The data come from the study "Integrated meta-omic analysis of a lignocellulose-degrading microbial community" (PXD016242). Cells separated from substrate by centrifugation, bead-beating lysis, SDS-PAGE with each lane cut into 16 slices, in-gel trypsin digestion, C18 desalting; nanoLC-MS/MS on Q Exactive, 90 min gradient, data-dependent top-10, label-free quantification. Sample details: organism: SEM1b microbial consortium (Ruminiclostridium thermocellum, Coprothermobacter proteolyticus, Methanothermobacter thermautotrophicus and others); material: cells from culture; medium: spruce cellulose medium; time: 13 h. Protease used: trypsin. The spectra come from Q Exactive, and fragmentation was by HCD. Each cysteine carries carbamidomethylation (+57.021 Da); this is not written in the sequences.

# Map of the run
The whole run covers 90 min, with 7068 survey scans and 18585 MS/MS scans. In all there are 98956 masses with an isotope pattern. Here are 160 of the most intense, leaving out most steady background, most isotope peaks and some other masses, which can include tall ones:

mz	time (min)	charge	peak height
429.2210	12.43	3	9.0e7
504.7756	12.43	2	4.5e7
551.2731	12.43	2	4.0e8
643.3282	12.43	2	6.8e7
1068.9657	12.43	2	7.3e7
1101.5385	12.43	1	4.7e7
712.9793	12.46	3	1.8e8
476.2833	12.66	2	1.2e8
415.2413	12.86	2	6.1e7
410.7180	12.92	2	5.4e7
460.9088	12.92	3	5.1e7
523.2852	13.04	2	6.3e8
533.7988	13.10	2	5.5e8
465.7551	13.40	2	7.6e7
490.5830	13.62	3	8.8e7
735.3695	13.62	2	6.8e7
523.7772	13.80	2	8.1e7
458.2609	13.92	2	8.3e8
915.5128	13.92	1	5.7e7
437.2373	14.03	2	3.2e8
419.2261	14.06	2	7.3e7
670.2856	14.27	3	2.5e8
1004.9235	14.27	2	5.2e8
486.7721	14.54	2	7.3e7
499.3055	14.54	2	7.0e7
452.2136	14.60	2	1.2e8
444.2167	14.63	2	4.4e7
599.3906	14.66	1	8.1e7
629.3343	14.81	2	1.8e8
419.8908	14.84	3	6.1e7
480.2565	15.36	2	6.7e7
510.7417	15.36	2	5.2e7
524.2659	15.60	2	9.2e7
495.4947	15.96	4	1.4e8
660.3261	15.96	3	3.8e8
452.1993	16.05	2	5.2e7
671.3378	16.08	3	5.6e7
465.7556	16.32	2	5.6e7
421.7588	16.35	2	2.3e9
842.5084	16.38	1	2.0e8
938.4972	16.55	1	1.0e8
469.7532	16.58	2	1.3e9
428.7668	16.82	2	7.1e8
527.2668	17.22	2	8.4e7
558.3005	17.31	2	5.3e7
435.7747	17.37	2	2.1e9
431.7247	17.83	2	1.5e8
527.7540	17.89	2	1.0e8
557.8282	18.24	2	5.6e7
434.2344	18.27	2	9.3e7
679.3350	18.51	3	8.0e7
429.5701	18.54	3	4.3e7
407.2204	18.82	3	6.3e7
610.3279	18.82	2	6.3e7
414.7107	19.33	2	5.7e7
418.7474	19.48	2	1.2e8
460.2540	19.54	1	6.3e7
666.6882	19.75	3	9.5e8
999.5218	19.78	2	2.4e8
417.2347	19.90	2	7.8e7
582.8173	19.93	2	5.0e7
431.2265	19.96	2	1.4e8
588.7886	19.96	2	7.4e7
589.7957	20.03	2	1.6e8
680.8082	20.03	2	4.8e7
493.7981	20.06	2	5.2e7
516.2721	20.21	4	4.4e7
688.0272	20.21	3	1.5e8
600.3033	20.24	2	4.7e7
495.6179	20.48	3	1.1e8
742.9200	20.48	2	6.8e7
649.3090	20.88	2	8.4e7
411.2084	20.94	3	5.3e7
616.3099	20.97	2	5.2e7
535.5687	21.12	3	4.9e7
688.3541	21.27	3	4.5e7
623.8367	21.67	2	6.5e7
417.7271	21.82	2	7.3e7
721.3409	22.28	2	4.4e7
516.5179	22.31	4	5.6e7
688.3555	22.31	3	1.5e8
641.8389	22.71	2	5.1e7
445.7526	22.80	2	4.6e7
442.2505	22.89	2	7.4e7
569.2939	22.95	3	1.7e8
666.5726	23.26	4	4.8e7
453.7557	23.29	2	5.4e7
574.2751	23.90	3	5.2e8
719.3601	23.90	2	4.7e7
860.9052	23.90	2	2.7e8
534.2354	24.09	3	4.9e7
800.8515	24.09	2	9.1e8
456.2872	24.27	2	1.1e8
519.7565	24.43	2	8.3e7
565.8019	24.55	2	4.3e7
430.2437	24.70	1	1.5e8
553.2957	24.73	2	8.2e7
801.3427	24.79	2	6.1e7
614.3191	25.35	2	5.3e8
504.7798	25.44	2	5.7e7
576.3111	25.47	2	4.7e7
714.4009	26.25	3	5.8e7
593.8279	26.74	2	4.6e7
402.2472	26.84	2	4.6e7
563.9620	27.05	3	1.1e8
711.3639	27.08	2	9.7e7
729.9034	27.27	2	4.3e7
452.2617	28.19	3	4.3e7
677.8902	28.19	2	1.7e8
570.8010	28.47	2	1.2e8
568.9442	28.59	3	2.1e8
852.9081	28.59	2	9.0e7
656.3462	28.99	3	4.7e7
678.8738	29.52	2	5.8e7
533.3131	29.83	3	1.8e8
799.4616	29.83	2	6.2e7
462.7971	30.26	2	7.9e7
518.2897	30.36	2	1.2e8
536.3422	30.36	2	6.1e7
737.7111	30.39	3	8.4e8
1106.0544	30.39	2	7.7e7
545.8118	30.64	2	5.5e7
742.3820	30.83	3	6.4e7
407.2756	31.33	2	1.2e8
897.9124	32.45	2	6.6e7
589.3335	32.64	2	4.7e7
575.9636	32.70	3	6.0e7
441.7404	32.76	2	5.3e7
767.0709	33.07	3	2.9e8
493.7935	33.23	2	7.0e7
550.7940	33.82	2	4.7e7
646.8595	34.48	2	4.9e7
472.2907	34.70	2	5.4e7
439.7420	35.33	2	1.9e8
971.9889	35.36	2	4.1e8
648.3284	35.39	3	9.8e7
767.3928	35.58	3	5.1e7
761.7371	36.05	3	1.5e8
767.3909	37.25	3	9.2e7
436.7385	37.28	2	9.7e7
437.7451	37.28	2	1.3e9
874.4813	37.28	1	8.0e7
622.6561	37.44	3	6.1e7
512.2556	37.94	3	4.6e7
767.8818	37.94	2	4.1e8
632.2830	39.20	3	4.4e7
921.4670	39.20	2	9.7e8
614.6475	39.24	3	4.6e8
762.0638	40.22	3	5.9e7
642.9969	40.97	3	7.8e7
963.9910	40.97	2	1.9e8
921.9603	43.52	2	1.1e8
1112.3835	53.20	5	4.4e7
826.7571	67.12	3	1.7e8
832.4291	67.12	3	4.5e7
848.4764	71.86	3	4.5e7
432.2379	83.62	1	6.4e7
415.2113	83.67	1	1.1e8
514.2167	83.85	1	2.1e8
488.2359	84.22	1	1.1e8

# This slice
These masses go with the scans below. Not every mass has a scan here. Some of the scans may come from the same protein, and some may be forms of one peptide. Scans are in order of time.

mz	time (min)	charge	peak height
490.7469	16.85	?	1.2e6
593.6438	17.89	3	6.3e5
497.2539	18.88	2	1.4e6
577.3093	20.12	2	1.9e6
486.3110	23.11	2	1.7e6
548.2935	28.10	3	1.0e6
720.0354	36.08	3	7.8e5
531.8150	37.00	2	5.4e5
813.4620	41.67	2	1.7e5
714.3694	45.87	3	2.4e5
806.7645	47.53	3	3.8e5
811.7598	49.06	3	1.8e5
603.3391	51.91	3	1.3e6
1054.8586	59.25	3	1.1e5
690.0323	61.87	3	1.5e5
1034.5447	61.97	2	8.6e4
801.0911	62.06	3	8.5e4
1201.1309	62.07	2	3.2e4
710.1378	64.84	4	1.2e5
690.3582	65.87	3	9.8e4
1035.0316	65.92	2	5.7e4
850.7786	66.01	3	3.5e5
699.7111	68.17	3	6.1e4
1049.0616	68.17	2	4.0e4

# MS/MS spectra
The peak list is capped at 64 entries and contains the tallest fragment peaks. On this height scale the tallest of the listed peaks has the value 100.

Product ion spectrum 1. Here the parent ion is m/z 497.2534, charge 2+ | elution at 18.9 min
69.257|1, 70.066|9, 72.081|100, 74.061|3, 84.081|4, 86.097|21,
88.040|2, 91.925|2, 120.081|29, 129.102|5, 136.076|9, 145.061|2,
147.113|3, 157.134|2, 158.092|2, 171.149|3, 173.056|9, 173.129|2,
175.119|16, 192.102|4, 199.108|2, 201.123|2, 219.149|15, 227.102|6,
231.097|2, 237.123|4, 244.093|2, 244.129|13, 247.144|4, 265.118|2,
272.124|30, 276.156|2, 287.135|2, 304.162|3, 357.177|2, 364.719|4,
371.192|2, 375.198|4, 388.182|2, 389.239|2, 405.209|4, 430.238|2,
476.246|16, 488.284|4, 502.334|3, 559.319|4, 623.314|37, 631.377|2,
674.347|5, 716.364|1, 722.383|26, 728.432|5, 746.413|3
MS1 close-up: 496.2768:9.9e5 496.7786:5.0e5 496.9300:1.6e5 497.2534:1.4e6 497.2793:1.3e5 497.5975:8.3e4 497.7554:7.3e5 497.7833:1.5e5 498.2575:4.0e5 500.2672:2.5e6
Peptide: DGVVFATER
Certainty: confident, 99%
Competing matches: none found
Protein: Proteasome subunit beta (psmB, O27270, Methanothermobacter thermautotrophicus)
Annotation:
72.08,Imm-V
74.06,Imm-T
88.04,a1
120.08,Imm-F
145.06,a2
158.09,y1-17
173.06,b2
175.12,y1
219.15,internal VF-28
231.10,internal TE
244.13,a3
247.14,internal VF
272.12,b3
287.14,y2-17
304.16,y2
371.19,b4
388.18,y3-17
405.21,y3
476.25,y4
623.31,y5
722.38,y6

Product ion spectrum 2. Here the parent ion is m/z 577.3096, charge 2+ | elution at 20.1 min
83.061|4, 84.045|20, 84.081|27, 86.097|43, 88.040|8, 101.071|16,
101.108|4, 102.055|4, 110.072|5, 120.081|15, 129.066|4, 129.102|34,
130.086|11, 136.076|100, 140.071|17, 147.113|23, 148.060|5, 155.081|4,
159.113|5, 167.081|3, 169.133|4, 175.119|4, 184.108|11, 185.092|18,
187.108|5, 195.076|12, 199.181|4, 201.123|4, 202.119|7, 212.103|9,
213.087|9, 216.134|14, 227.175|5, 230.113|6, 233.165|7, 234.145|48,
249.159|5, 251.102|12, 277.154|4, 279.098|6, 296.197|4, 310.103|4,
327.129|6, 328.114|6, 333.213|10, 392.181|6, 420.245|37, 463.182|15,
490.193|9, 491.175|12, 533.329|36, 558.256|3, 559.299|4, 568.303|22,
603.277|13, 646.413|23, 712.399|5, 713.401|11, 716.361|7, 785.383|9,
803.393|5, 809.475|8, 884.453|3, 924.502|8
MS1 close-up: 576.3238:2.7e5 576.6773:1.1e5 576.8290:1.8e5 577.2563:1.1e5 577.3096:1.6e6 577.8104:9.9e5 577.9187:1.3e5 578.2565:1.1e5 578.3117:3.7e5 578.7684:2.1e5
Peptide: QTDYIISVSK
Certainty: confident, 99%
Competing matches: none found
Protein: Xanthine phosphoribosyltransferase (xpt, L7VPH2, Thermoclostridium stercorarium)
Annotation:
84.05,Imm-Q-17
84.08,Imm-K-17
86.10,Imm-L/I
88.04,Imm-D
101.07,a1
101.11,Imm-K
129.10,y1-18
130.09,y1-17
136.08,Imm-Y
147.11,y1
159.11,internal SV-28
187.11,internal SV
199.18,internal II-28
201.12,internal IS
202.12,a2
212.10,b2-18
213.09,b2-17
216.13,y2-18
227.18,internal II
230.11,b2
234.15,y2
249.16,internal YI-28
251.10,internal DY-28
277.15,internal YI
279.10,internal DY
327.13,b3-18
328.11,b3-17
333.21,y3
392.18,internal DYI
420.25,y4
490.19,b4-18
491.18,b4-17
533.33,y5
568.30,p-18(2+)
603.28,b5-18
646.41,y6
716.36,b6-18
803.39,b7-18
809.48,y7
924.50,y8

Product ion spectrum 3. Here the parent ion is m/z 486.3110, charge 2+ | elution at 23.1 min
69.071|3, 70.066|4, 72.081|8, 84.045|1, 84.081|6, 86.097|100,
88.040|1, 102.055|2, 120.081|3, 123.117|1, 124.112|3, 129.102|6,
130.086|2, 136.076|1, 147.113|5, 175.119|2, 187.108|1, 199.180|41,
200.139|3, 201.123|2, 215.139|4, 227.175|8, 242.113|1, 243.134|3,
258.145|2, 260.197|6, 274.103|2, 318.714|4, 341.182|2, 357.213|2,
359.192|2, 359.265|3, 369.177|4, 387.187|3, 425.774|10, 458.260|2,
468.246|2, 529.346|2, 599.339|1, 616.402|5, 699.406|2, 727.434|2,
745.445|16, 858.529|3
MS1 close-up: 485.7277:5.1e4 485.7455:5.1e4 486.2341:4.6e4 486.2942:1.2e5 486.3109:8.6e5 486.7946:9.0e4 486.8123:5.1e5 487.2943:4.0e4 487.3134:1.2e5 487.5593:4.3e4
Peptide: IIEGSLVLK
Certainty: confident, 98%
Competing matches: none found
Protein: Dephospho-CoA kinase (Dephosphocoenzyme A kinase), putative (COPRO5265_0723, B5Y8H4, Coprothermobacter proteolyticus)
Annotation:
72.08,Imm-V
84.05,Imm-E-18
84.08,Imm-K-17
86.10,Imm-L/I
102.06,Imm-E
129.10,y1-18
130.09,y1-17
147.11,y1
199.18,a2
201.12,internal SL
215.14,internal IE-28
227.18,b2
243.13,internal IE
258.15,internal GSL
260.20,y2
274.10,internal EGS
357.21,internal GSLV
359.27,y3
387.19,internal IEGS
616.40,y6
727.43,y7-18
745.45,y7
858.53,y8

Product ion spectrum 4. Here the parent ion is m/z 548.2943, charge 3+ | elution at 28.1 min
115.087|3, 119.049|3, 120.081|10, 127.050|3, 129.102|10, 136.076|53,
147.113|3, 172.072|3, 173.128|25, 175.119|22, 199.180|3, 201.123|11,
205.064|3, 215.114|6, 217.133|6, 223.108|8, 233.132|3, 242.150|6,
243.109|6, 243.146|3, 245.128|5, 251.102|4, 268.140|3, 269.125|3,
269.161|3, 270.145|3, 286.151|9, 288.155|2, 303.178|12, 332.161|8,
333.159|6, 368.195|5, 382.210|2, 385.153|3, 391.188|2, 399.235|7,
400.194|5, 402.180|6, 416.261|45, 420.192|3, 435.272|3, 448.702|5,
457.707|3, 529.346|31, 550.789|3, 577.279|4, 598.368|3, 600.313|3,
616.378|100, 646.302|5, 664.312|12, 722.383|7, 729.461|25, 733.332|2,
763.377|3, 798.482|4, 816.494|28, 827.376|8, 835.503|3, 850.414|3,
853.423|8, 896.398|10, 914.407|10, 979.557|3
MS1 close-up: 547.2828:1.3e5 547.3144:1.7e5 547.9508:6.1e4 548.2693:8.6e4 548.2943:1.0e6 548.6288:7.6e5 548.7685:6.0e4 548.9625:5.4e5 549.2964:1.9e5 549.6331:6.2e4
Peptide: M[Oxidation]GKPFSYSLSILQR
Certainty: confident, 99%
Competing matches: none found
Protein: Dephospho-CoA kinase (Dephosphocoenzyme A kinase), putative (COPRO5265_0723, B5Y8H4, Coprothermobacter proteolyticus)
Annotation:
120.08,Imm-F
136.08,Imm-Y
173.13,internal SL-28
175.12,y1
201.12,internal SL
205.06,b2
217.13,internal PF-28
223.11,internal SY-28
242.15,internal LQ
245.13,internal PF
251.10,internal SY
269.16,b3-64
270.15,internal SLS-18
286.15,y2-17
288.16,internal SLS
303.18,y2
332.16,internal PFS
333.16,b3
399.24,y3-17
416.26,y3
448.70,b8-18(2+)
457.71,b8(2+)
529.35,y4
577.28,b5
598.37,y5-18
600.31,b6-64
616.38,y5
646.30,b6-18
664.31,b6
729.46,y6
763.38,b7-64
798.48,y7-18
816.49,y7
827.38,b7
850.41,b8-64
896.40,b8-18
914.41,b8
979.56,y8

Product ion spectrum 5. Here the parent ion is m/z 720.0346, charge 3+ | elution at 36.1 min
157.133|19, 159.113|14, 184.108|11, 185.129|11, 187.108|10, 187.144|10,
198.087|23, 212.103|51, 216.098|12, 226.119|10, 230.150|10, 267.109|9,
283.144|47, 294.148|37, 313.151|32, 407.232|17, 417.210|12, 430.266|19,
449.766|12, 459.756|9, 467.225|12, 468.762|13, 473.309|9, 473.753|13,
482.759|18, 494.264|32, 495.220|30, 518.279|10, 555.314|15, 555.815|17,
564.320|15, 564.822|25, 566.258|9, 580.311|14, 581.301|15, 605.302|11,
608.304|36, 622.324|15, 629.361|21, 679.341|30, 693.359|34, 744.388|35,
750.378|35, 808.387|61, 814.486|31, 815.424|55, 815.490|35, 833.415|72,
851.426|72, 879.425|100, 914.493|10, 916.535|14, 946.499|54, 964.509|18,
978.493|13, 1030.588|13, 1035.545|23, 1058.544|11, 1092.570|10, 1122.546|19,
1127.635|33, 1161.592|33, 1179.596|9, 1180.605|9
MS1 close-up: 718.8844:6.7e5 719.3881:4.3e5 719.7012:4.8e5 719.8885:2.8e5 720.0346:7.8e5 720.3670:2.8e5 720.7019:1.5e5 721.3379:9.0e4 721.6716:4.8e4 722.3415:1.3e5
Peptide: IDEHIAATIAGSVADAQSLM[Oxidation]K via the M+1 peak
Certainty: confident, 99%
Competing matches: none found
Protein: Proteasome subunit beta (psmB, O27270, Methanothermobacter thermautotrophicus)
Annotation:
157.13,internal IA-28
159.11,internal SV-28
185.13,internal IA
187.11,internal SV
198.09,internal QS-18
216.10,internal QS
230.15,y2-64
267.11,internal EH
294.15,y2
407.23,y3
417.21,b8-18(2+)
430.27,y4-64
467.23,a4
473.75,b9-18(2+)
482.76,b9(2+)
494.26,y4
495.22,b4
518.28,b10(2+)
580.31,a5
581.30,b12-18(2+)
605.30,y5-17
608.30,b5
622.32,y5
629.36,y6-64
679.34,b6
693.36,y6
744.39,y7-64
750.38,b7
808.39,y7
815.42,y8-64
833.42,b8-18
851.43,b8
879.43,y8
914.49,y9-64
946.50,b9-18
964.51,b9
978.49,y9
1035.55,b10
1058.54,y11-64
1092.57,b11
1122.55,y11
1161.59,b12-18
1179.60,b12
1180.61,b12 isotope

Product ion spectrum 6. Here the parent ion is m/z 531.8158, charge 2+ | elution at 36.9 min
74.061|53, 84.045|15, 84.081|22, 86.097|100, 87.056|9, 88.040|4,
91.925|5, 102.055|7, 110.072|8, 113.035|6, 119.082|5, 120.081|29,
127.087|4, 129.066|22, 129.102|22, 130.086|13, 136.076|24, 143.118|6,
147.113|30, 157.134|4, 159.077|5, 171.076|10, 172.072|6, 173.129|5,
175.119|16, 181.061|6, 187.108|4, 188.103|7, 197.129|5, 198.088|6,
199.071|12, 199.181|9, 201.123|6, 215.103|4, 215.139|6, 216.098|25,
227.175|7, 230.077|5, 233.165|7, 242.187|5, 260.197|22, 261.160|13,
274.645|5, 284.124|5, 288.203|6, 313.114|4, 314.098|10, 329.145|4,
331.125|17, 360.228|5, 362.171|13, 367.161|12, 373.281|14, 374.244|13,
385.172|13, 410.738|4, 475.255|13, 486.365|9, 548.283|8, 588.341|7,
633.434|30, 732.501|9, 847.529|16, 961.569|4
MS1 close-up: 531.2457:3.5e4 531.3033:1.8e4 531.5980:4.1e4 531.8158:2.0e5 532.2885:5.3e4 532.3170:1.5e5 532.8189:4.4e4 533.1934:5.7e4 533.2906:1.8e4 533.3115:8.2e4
Peptide: TGDRFLLIK
Certainty: probable, 90%
Competing matches: none found
Protein: TPR repeat-containing protein (Cst_c15700, L7VQ54, Thermoclostridium stercorarium)
Annotation:
74.06,a1
84.08,Imm-K-17
86.10,Imm-L/I
88.04,Imm-D
120.08,Imm-F
129.10,y1-18
130.09,y1-17
147.11,y1
159.08,b2
242.19,y2-18
260.20,y2
373.28,y3
374.24,internal FLL
486.37,y4
633.43,y5

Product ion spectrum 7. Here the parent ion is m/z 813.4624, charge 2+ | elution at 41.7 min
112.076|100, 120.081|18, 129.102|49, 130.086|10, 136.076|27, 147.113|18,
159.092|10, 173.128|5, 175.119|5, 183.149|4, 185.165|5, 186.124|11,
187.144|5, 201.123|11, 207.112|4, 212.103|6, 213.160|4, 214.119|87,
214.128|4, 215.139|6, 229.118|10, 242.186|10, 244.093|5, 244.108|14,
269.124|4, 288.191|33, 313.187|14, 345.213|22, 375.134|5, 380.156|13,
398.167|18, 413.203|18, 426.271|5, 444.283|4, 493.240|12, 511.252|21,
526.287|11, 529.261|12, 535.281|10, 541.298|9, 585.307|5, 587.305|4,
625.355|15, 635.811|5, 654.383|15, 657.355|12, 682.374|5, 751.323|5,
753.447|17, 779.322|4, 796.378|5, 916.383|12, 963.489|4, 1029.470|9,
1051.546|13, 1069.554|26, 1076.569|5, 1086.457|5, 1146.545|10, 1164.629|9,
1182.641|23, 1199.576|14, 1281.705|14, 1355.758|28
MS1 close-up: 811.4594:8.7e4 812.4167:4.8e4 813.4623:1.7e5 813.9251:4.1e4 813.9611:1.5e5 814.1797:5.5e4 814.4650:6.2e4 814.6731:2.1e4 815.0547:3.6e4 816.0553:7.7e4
Peptide: unidentified

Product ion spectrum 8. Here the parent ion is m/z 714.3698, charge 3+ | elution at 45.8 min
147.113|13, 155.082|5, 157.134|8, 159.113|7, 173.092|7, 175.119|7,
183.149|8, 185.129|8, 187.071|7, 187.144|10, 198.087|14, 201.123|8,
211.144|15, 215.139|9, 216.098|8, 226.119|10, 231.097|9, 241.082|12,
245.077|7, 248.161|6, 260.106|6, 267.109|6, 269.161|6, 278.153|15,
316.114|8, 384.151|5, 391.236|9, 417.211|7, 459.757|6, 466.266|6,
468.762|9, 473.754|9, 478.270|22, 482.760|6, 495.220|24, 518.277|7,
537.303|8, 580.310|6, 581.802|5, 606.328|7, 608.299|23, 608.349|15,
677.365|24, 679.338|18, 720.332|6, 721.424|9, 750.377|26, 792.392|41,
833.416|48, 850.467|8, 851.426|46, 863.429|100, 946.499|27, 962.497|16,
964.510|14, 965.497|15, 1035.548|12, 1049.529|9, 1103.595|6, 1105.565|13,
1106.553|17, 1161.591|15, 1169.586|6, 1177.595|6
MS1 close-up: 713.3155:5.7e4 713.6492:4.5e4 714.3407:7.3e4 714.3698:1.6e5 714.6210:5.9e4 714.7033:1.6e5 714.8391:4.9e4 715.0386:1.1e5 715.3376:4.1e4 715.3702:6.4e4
Peptide: IDEHIAATIAGSVADAQSLMK
Certainty: confident, 99%
Competing matches: none found
Protein: Proteasome subunit beta (psmB, O27270, Methanothermobacter thermautotrophicus)
Annotation:
147.11,y1
155.08,internal AT-18
157.13,internal IA-28
173.09,internal AT
185.13,internal IA
187.07,internal AD
187.14,internal TI-28
198.09,internal QS-18
201.12,a2
215.14,internal TI
216.10,internal QS
245.08,internal DE
267.11,internal EH
278.15,y2
391.24,y3
417.21,b8-18(2+)
473.75,b9-18(2+)
478.27,y4
482.76,b9(2+)
495.22,b4
518.28,b10(2+)
580.31,a5
606.33,y5
608.30,b5
677.37,y6
679.34,b6
750.38,b7
792.39,y7
833.42,b8-18
851.43,b8
863.43,y8
946.50,b9-18
962.50,y9
964.51,b9
1035.55,b10
1049.53,y10
1106.55,y11
1161.59,b12-18
1177.60,y12

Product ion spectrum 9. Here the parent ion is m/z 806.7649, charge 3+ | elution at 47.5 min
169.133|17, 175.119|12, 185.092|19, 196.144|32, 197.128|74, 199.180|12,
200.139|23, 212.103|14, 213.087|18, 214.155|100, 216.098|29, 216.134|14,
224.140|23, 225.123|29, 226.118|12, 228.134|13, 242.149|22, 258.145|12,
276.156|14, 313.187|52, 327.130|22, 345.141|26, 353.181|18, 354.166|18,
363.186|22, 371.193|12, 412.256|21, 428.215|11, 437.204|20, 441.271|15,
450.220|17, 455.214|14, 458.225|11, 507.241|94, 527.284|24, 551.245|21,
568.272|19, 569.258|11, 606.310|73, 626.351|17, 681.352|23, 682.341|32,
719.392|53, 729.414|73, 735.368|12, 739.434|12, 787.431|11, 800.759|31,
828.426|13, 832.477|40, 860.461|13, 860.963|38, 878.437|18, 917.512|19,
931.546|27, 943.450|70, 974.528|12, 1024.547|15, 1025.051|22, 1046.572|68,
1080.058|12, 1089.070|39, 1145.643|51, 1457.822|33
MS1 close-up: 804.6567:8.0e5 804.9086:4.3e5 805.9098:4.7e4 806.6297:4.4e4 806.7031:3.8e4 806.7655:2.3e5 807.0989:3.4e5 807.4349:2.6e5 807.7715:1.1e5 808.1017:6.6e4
Peptide: QIETNIFDPSKVDVLLVGSSEK
Certainty: confident, 99%
Competing matches: none found
Protein: Dephospho-CoA kinase (Dephosphocoenzyme A kinase), putative (COPRO5265_0723, B5Y8H4, Coprothermobacter proteolyticus)
Annotation:
185.09,internal PS
200.14,internal NI-28
213.09,internal DP
214.16,a2
216.10,internal TN
216.13,internal SK
224.14,b2-18
225.12,b2-17
228.13,internal NI
242.15,b2
258.15,y2-18
276.16,y2
313.19,internal PSK
327.13,internal ETN-18
345.14,internal ETN
353.18,b3-18
354.17,b3-17
363.19,y3
371.19,b3
412.26,internal PSKV
428.22,internal DPSK
441.27,internal DVLL
450.22,y4
455.21,b4-17
458.23,internal IETN
507.24,y5
527.28,internal PSKVD
568.27,b5-18
569.26,b5-17
606.31,y6
626.35,internal PSKVDV
681.35,b6-18
682.34,b6-17
719.39,y7
729.41,y14(2+)
735.37,b13-18(2+)
800.76,p-18(3+)
828.43,b7-18
832.48,y8
860.46,y16(2+)
931.55,y9
943.45,b8-18
1024.55,y19(2+)
1025.05,y19(2+) isotope
1046.57,y10
1080.06,y20-18(2+)
1089.07,y20(2+)
1145.64,y11
1457.82,y14

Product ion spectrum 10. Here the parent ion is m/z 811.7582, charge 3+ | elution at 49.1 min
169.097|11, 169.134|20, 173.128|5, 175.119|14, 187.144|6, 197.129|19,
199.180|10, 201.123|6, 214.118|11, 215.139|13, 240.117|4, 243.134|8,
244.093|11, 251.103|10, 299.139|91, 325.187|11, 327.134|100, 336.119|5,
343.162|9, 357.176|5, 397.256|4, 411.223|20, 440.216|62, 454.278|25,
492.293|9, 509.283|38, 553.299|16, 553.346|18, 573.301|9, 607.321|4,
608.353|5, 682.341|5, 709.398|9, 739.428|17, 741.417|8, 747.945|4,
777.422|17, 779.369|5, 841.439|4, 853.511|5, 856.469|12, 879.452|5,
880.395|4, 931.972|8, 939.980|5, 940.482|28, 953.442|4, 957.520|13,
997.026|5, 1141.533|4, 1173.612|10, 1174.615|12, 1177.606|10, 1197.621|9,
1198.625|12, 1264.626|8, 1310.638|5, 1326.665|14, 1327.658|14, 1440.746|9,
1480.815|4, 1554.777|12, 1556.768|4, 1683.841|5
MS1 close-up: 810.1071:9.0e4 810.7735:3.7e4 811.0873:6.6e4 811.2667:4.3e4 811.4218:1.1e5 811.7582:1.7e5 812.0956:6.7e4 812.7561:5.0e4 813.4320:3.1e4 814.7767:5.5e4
Peptide: YYIIPVQDIECNALWVGHIK via the M+2 peak
Certainty: confident, 98%
Competing matches: none found
Protein: Nicotinamide-nucleotide adenylyltransferase (MTH_150, O26253, Methanothermobacter thermautotrophicus)
Annotation:
169.13,internal PV-28
197.13,internal PV
215.14,internal IE-28
243.13,internal IE
244.09,internal QD
299.14,a2
325.19,internal PVQ
327.13,b2
343.16,internal VQD
357.18,internal QDI
397.26,y3
440.22,b3
454.28,y4
553.30,b4
553.35,y5
682.34,internal PVQDIE
739.43,y6
939.98,y16(2+)
940.48,y16(2+) isotope
1197.62,y10
1198.63,y10 isotope
1326.67,y11
1327.66,y11 isotope
1554.78,y13

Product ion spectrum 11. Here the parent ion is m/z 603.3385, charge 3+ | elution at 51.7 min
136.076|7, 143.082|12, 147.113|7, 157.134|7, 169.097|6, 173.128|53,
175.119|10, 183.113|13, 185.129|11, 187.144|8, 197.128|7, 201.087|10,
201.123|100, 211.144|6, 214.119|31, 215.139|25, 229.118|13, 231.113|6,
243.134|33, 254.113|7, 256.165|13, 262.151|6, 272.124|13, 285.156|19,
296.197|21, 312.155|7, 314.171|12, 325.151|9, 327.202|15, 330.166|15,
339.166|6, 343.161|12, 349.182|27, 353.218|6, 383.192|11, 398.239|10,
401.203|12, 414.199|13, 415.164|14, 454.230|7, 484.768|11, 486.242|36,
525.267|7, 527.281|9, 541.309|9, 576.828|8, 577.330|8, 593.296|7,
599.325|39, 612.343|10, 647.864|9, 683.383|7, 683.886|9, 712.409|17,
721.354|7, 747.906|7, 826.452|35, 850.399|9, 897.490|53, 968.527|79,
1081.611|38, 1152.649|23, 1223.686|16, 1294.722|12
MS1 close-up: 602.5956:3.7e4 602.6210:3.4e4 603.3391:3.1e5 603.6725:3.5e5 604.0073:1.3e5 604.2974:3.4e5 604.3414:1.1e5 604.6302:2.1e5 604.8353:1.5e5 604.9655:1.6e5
Peptide: ISIEAAAALAANILHSSR
Certainty: confident, 99%
Competing matches: none found
Protein: Proteasome subunit beta (psmB, O27270, Methanothermobacter thermautotrophicus)
Annotation:
143.08,internal AA
157.13,internal AL-28
173.13,a2
175.12,y1
183.11,b2-18
185.13,internal AL
201.09,internal EA
201.12,b2
214.12,internal AAA
215.14,internal IE-28
243.13,internal IE
254.11,internal EAA-18
256.17,internal AAL
262.15,y2
272.12,internal EAA
285.16,internal AAAA
296.20,b3-18
312.16,internal SIE-18
314.17,internal IEA
327.20,internal AAAL
330.17,internal SIE
343.16,internal EAAA
349.18,y3
401.20,internal SIEA
484.77,y9(2+)
486.24,y4
541.31,y10(2+)
576.83,y11(2+)
577.33,y11(2+) isotope
599.33,y5
612.34,y12(2+)
647.86,y13(2+)
683.38,y14(2+)
683.89,y14(2+) isotope
712.41,y6
747.91,y15(2+)
826.45,y7
897.49,y8
968.53,y9
1081.61,y10
1152.65,y11
1223.69,y12
1294.72,y13

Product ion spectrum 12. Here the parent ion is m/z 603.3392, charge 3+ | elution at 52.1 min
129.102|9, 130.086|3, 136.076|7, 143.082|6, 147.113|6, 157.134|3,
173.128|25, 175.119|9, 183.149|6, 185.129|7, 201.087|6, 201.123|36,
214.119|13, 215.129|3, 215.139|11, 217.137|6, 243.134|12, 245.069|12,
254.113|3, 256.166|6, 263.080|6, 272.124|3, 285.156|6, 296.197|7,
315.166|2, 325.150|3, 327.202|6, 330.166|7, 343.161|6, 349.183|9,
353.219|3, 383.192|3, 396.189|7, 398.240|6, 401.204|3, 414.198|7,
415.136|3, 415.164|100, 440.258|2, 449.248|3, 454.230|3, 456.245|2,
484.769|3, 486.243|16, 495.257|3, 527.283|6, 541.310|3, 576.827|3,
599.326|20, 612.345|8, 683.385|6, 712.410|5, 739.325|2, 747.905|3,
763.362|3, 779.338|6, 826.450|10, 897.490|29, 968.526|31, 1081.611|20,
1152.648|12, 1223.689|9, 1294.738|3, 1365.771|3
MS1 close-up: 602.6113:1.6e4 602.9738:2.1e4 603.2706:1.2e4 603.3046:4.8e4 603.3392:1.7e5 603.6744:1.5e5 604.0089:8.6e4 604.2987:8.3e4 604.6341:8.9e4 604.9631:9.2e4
Same precursor as scan 11 and at about the same time. The peaks in common include that scan's y10, y10(2+), y11, y11(2+), y12, y12(2+), y14(2+) and y15(2+).
Peptide: ISIEAAAALAANILHSSR
Certainty: confident, 99%
Competing matches: none found
Protein: Proteasome subunit beta (psmB, O27270, Methanothermobacter thermautotrophicus)
Annotation:
143.08,internal AA
157.13,internal AL-28
173.13,a2
175.12,y1
185.13,internal AL
201.09,internal EA
201.12,b2
214.12,internal AAA
215.14,internal IE-28
243.13,internal IE
254.11,internal EAA-18
256.17,internal AAL
272.12,internal EAA
285.16,internal AAAA
296.20,b3-18
327.20,internal AAAL
330.17,internal SIE
343.16,internal EAAA
349.18,y3
401.20,internal SIEA
449.25,y8(2+)
484.77,y9(2+)
486.24,y4
541.31,y10(2+)
576.83,y11(2+)
599.33,y5
612.35,y12(2+)
683.39,y14(2+)
712.41,y6
747.91,y15(2+)
826.45,y7
897.49,y8
968.53,y9
1081.61,y10
1152.65,y11
1223.69,y12
1365.77,y14

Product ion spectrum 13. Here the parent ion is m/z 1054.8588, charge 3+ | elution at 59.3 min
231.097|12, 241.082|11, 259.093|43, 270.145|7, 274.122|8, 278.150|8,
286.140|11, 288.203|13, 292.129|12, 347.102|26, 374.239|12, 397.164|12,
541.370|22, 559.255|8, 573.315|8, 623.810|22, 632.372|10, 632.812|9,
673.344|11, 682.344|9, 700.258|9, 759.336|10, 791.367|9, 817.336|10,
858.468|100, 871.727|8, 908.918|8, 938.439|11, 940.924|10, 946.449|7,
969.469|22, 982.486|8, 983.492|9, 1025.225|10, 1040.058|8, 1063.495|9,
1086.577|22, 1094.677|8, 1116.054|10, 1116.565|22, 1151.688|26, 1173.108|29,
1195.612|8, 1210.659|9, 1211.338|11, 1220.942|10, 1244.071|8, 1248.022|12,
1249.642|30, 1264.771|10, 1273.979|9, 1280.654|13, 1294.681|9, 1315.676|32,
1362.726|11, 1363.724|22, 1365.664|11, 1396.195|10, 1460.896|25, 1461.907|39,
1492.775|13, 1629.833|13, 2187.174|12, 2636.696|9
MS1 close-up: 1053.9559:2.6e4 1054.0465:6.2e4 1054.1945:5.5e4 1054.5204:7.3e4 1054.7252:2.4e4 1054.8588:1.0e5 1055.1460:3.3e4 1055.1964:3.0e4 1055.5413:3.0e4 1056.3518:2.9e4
Peptide: EELCADVLSLDSISHELYEVPEVSSALR via the M+2 peak
Certainty: probable, 90%
Competing matches: none found
Protein: Dephospho-CoA kinase (Dephosphocoenzyme A kinase), putative (COPRO5265_0723, B5Y8H4, Coprothermobacter proteolyticus)
Annotation:
231.10,a2
241.08,b2-18
259.09,b2
286.14,internal ADV
288.20,y2
347.10,internal CAD
632.37,y6
700.26,b6-18
817.34,b7
858.47,y8
1086.58,y10
1116.05,y20(2+)
1116.57,y20(2+) isotope
1249.64,y11
1362.73,y12
1363.72,y12 isotope

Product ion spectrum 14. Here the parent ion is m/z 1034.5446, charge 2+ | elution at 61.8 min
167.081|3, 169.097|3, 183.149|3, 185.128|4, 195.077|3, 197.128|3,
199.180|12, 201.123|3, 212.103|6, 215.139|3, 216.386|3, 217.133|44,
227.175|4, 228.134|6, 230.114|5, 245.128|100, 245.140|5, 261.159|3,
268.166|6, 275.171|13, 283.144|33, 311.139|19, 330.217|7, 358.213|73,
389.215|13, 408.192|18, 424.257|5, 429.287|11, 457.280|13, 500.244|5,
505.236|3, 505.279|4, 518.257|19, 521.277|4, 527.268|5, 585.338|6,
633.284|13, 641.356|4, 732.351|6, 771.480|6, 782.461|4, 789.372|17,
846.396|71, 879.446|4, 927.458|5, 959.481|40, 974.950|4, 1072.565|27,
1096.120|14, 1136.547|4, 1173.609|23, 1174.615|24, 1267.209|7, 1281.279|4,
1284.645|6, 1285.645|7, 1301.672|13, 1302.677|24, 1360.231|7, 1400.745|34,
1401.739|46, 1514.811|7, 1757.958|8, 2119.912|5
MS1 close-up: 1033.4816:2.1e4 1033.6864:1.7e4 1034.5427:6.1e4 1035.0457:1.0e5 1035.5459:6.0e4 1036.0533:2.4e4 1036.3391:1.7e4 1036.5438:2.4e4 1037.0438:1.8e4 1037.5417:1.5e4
Peptide: FYPFIVQTLLGGVDENGAK
Certainty: confident, 98%
Competing matches: none found
Protein: Proteasome subunit beta (psmB, O27270, Methanothermobacter thermautotrophicus)
Annotation:
197.13,internal TL-18
199.18,internal LL-28
201.12,y2-17
212.10,internal QT-18
215.14,internal TL
217.13,internal PF-28
227.18,internal LL
228.13,internal VQ
230.11,internal QT
245.13,internal PF
261.16,internal FI
275.17,y3
283.14,a2
311.14,b2
358.21,internal PFI
389.22,y4
408.19,b3
457.28,internal PFIV
500.24,y5-18
518.26,y5
521.28,internal YPFI
585.34,internal PFIVQ
633.28,y6
732.35,y7
789.37,y8
846.40,y9
959.48,y10
1072.57,y11
1173.61,y12
1174.62,y12 isotope
1284.65,y13-17
1285.65,y13-17 isotope
1301.67,y13
1400.75,y14
1401.74,y14 isotope
1757.96,y17

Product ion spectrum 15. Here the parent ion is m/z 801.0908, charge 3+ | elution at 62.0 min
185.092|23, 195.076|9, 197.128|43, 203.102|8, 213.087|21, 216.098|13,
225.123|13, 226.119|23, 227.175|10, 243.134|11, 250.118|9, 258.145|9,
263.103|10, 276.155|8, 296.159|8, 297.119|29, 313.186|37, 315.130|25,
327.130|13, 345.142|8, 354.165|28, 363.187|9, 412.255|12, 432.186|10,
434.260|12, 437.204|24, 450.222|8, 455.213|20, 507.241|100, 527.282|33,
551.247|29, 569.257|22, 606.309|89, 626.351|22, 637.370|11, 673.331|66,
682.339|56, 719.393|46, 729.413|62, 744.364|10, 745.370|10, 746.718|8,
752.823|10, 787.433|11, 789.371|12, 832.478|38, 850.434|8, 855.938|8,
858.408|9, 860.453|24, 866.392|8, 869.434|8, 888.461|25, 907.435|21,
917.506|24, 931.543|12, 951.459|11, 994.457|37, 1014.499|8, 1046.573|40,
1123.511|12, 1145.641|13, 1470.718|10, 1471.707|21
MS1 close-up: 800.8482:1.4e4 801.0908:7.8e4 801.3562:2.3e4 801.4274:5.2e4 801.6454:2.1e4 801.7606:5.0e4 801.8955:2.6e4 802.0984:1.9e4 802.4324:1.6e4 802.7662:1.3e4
Compared with scan 9, the neutral mass is about 17.02 Da lighter. Recurring here: scan 9's y6, y7, y8, y9, y10, y11, y14(2+) and y16(2+). Shifted by that mass: that scan's b2 to 225.12, b3 to 354.17.
Peptide: [Gln->pyro-Glu]-QIETNIFDPSKVDVLLVGSSEK
Certainty: confident, 99%
Competing matches: none found
Protein: Dephospho-CoA kinase (Dephosphocoenzyme A kinase), putative (COPRO5265_0723, B5Y8H4, Coprothermobacter proteolyticus)
Annotation:
185.09,internal PS
197.13,a2
213.09,internal DP
216.10,internal TN
225.12,b2
227.18,internal LL
243.13,internal IE
258.15,y2-18
263.10,internal FD
276.16,y2
313.19,internal PSK
327.13,internal ETN-18
345.14,internal ETN
354.17,b3
363.19,y3
412.26,internal PSKV
437.20,b4-18
450.22,y4
455.21,b4
507.24,y5
527.28,internal PSKVD
551.25,b5-18
569.26,b5
606.31,y6
626.35,internal PSKVDV
637.37,y12(2+)
682.34,b6
719.39,y7
729.41,y14(2+)
832.48,y8
860.45,y16(2+)
931.54,y9
1046.57,y10
1145.64,y11
1470.72,b13

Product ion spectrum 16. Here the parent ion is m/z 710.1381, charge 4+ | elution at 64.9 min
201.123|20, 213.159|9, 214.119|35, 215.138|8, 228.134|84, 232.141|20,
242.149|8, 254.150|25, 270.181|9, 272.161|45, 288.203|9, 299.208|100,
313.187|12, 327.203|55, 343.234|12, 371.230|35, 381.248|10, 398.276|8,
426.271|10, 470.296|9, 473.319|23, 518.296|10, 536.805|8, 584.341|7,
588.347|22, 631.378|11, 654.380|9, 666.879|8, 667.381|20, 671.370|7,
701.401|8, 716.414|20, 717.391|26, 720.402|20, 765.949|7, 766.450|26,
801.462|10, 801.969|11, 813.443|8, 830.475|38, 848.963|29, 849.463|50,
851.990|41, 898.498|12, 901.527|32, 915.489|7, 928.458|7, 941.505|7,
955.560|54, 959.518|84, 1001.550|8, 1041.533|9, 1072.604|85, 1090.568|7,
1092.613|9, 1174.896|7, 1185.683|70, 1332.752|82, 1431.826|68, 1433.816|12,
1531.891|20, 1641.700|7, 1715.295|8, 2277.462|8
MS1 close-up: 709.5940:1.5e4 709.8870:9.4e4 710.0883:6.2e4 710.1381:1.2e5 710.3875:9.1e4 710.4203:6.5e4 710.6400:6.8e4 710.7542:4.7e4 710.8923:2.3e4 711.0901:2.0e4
Peptide: LGLQEICNLVAWVTFHPLEEAIKR via the M+1 peak
Certainty: probable, 90%
Competing matches: none found
Protein: Dephospho-CoA kinase (Dephosphocoenzyme A kinase), putative (COPRO5265_0723, B5Y8H4, Coprothermobacter proteolyticus)
Annotation:
654.38,b6
720.40,y12(2+)
813.44,y13(2+)
848.96,y14(2+)
849.46,y14(2+) isotope
898.50,y15(2+)
928.46,b8
955.56,y8
1041.53,b9
1092.61,y9

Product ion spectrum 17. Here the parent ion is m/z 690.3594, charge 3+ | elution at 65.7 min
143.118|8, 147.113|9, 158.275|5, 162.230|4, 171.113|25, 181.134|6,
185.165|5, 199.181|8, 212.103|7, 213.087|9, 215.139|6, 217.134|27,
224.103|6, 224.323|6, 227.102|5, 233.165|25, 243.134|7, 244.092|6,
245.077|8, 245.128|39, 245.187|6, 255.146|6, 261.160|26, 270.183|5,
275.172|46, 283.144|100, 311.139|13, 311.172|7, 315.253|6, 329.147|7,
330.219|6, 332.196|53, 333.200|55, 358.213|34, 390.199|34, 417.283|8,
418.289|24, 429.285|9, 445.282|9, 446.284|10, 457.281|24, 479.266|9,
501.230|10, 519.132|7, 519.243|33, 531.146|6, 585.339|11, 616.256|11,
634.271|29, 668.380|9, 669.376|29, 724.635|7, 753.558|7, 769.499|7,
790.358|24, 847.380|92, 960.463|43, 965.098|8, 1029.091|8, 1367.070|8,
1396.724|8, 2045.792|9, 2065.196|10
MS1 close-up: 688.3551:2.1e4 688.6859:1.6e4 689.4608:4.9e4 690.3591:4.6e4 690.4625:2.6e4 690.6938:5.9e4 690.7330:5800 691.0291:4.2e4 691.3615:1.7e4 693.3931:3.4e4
Compared with scan 14, the neutral mass is about 0.98 Da heavier. Recurring here: scan 14's b2 and y3. Shifted by that mass: that scan's y4 to 390.20, y5 to 519.24, y6 to 634.27, y8 to 790.36, y9 to 847.38.
Peptide: FYPFIVQTLLGGVDEN[Deamidated]GAK
Certainty: confident, 99%
Competing matches: none found
Protein: Proteasome subunit beta (psmB, O27270, Methanothermobacter thermautotrophicus)
Annotation:
143.12,internal LG-28
147.11,y1
171.11,internal LG
215.14,internal TL
217.13,internal PF-28
233.17,internal FI-28
244.09,internal N[Deamidated]GA
245.08,internal DE
245.13,internal PF
261.16,internal FI
275.17,y3
283.14,a2
311.14,b2
329.15,internal GGVD
358.21,internal PFI
390.20,y4
457.28,internal PFIV
501.23,y5-18
519.24,y5
585.34,internal PFIVQ
616.26,y6-18
634.27,y6
790.36,y8
847.38,y9
960.46,y10

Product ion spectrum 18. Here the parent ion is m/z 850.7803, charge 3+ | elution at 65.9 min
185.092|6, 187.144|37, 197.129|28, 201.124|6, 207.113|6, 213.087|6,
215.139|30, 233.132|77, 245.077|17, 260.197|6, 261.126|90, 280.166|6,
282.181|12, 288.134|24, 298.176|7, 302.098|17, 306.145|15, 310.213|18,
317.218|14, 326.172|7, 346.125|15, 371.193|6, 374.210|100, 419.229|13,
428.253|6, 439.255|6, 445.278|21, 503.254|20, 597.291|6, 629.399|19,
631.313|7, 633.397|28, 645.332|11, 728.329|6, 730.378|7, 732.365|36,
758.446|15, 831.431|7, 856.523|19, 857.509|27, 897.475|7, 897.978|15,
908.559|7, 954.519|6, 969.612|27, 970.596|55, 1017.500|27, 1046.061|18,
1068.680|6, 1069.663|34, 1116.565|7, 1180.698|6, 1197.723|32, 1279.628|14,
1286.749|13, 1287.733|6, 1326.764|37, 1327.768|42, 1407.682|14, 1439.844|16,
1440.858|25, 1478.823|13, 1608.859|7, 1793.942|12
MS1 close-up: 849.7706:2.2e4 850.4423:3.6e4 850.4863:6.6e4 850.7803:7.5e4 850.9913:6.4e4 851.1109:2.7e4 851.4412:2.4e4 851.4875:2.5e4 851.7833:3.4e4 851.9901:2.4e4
Peptide: LTEDPSLWEDLDNIFKPYLIK via the M+1 peak
Certainty: probable, 90%
Competing matches: none found
Protein: Dephospho-CoA kinase (Dephosphocoenzyme A kinase), putative (COPRO5265_0723, B5Y8H4, Coprothermobacter proteolyticus)
Annotation:
187.14,y3(2+)
197.13,b2-18
215.14,b2
260.20,y2
326.17,b3-18
633.40,y5
897.48,y14(2+)
897.98,y14(2+) isotope
908.56,y7
1046.06,y17(2+)
1478.82,y12
1793.94,y14

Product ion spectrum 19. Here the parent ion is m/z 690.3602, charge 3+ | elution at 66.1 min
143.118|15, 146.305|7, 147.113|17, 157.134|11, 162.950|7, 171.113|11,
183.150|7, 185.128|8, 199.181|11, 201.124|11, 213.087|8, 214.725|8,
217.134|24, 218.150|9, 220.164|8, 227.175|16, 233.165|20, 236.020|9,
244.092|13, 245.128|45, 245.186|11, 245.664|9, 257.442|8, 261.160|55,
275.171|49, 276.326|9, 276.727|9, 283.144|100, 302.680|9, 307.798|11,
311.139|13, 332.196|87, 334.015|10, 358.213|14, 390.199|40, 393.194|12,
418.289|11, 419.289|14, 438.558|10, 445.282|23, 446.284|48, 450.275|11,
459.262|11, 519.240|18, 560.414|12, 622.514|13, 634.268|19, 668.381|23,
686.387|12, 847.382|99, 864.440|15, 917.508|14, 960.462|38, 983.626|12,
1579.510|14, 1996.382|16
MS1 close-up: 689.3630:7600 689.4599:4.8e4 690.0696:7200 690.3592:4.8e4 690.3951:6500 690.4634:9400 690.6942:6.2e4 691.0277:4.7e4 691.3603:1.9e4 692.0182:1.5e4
The same precursor as scan 17 and at about the same time. Shared peaks include scan 17's b2, y1, y3, y4, y5, y6, y9 and y10.
Peptide: FYPFIVQTLLGGVDEN[Deamidated]GAK
Certainty: confident, 99%
Competing matches: none found
Protein: Proteasome subunit beta (psmB, O27270, Methanothermobacter thermautotrophicus)
Annotation:
147.11,y1
201.12,y2-17
218.15,y2
244.09,internal N[Deamidated]GA
275.17,y3
283.14,a2
311.14,b2
358.21,internal PFI
390.20,y4
519.24,y5
634.27,y6
686.39,internal PFIVQT
847.38,y9
960.46,y10

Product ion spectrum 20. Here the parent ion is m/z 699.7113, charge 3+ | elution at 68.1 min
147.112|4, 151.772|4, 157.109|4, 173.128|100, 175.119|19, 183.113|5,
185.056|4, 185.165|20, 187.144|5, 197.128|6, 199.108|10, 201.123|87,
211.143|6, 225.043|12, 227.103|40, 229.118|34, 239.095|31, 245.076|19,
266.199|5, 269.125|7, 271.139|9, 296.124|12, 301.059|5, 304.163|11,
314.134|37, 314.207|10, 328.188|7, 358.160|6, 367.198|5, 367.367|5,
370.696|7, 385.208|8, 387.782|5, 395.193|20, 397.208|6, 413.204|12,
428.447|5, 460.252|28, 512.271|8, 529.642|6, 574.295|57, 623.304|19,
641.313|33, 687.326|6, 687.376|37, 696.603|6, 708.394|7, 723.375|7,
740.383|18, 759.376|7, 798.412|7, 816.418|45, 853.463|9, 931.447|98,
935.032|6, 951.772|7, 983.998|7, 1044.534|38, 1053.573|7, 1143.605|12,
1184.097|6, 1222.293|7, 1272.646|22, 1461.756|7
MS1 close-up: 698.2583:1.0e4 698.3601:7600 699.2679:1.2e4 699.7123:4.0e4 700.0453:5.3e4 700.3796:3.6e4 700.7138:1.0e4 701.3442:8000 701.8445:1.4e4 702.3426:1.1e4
Peptide: SLLPESVVEVIDEINGVER
Certainty: confident, 99%
Competing matches: none found
Protein: Nicotinamide-nucleotide adenylyltransferase (MTH_150, O26253, Methanothermobacter thermautotrophicus)
Annotation:
157.11,y1-18
173.13,a2
175.12,y1
183.11,b2-18
199.11,internal PE-28
201.12,b2
211.14,internal LP
227.10,internal PE
229.12,internal VE
245.08,internal DE
271.14,internal NGV
296.12,internal PES-18
304.16,y2
314.13,internal PES
314.21,b3
328.19,internal VVE
358.16,internal IDE
413.20,internal PESV
460.25,y4
512.27,internal PESVV
574.30,y5
641.31,internal PESVVE
687.38,y6
708.39,b7-18
798.41,y7-18
816.42,y7
931.45,y8
1044.53,y9
1053.57,b10
1143.61,y10
1272.65,y11

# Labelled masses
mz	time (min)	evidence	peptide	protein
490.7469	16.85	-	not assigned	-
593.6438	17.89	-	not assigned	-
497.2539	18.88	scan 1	DGVVFATER	psmB
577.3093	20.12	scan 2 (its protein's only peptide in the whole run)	QTDYIISVSK	xpt (rests on one peptide)
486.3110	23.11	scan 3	IIEGSLVLK	Dephospho-CoA kinase (Dephosphocoenzyme A kinase), putative (B5Y8H4)
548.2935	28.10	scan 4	M[Oxidation]GKPFSYSLSILQR	Dephospho-CoA kinase (Dephosphocoenzyme A kinase), putative (B5Y8H4)
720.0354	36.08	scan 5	IDEHIAATIAGSVADAQSLM[Oxidation]K via the M+1 peak	psmB
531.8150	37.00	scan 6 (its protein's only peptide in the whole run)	TGDRFLLIK	TPR repeat-containing protein (L7VQ54) (rests on one peptide)
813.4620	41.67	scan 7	not assigned	-
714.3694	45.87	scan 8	IDEHIAATIAGSVADAQSLMK	psmB
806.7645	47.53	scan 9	QIETNIFDPSKVDVLLVGSSEK	Dephospho-CoA kinase (Dephosphocoenzyme A kinase), putative (B5Y8H4)
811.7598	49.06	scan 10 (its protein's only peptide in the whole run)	YYIIPVQDIECNALWVGHIK via the M+2 peak	MTH_150 (rests on one peptide)
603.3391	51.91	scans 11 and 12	ISIEAAAALAANILHSSR	psmB
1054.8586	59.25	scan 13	EELCADVLSLDSISHELYEVPEVSSALR via the M+2 peak	Dephospho-CoA kinase (Dephosphocoenzyme A kinase), putative (B5Y8H4)
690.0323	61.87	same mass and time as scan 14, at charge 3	FYPFIVQTLLGGVDENGAK	psmB
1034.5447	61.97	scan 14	FYPFIVQTLLGGVDENGAK	psmB
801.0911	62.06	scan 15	[Gln->pyro-Glu]-QIETNIFDPSKVDVLLVGSSEK	Dephospho-CoA kinase (Dephosphocoenzyme A kinase), putative (B5Y8H4)
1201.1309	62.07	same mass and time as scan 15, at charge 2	[Gln->pyro-Glu]-QIETNIFDPSKVDVLLVGSSEK	Dephospho-CoA kinase (Dephosphocoenzyme A kinase), putative (B5Y8H4)
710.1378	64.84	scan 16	LGLQEICNLVAWVTFHPLEEAIKR via the M+1 peak	Dephospho-CoA kinase (Dephosphocoenzyme A kinase), putative (B5Y8H4)
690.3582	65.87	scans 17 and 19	FYPFIVQTLLGGVDEN[Deamidated]GAK	psmB
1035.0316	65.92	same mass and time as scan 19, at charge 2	FYPFIVQTLLGGVDEN[Deamidated]GAK	psmB
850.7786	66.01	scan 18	LTEDPSLWEDLDNIFKPYLIK via the M+1 peak	Dephospho-CoA kinase (Dephosphocoenzyme A kinase), putative (B5Y8H4)
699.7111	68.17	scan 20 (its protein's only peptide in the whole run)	SLLPESVVEVIDEINGVER	MTH_150 (rests on one peptide)
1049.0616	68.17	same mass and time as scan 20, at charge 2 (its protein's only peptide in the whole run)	SLLPESVVEVIDEINGVER	MTH_150 (rests on one peptide)

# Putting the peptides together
- Scans 1, 5, 8, 11, 12, 14, 17 and 19: 4 peptides of Proteasome subunit beta (psmB, O27270, Methanothermobacter thermautotrophicus). These scans cover residues 19-27, 46-66 and 83-119 of its 210 residues.
- Scans 3, 4, 9, 13, 15, 16 and 18: 6 peptides of Dephospho-CoA kinase (Dephosphocoenzyme A kinase), putative (COPRO5265_0723, B5Y8H4, Coprothermobacter proteolyticus). These scans cover residues 20-47, 62-82, 97-129 and 134-169 of its 184 residues.
- Scans 10 and 20: 2 peptides of Nicotinamide-nucleotide adenylyltransferase (MTH_150, O26253, Methanothermobacter thermautotrophicus). These scans cover residues 70-89 and 144-162 of its 178 residues.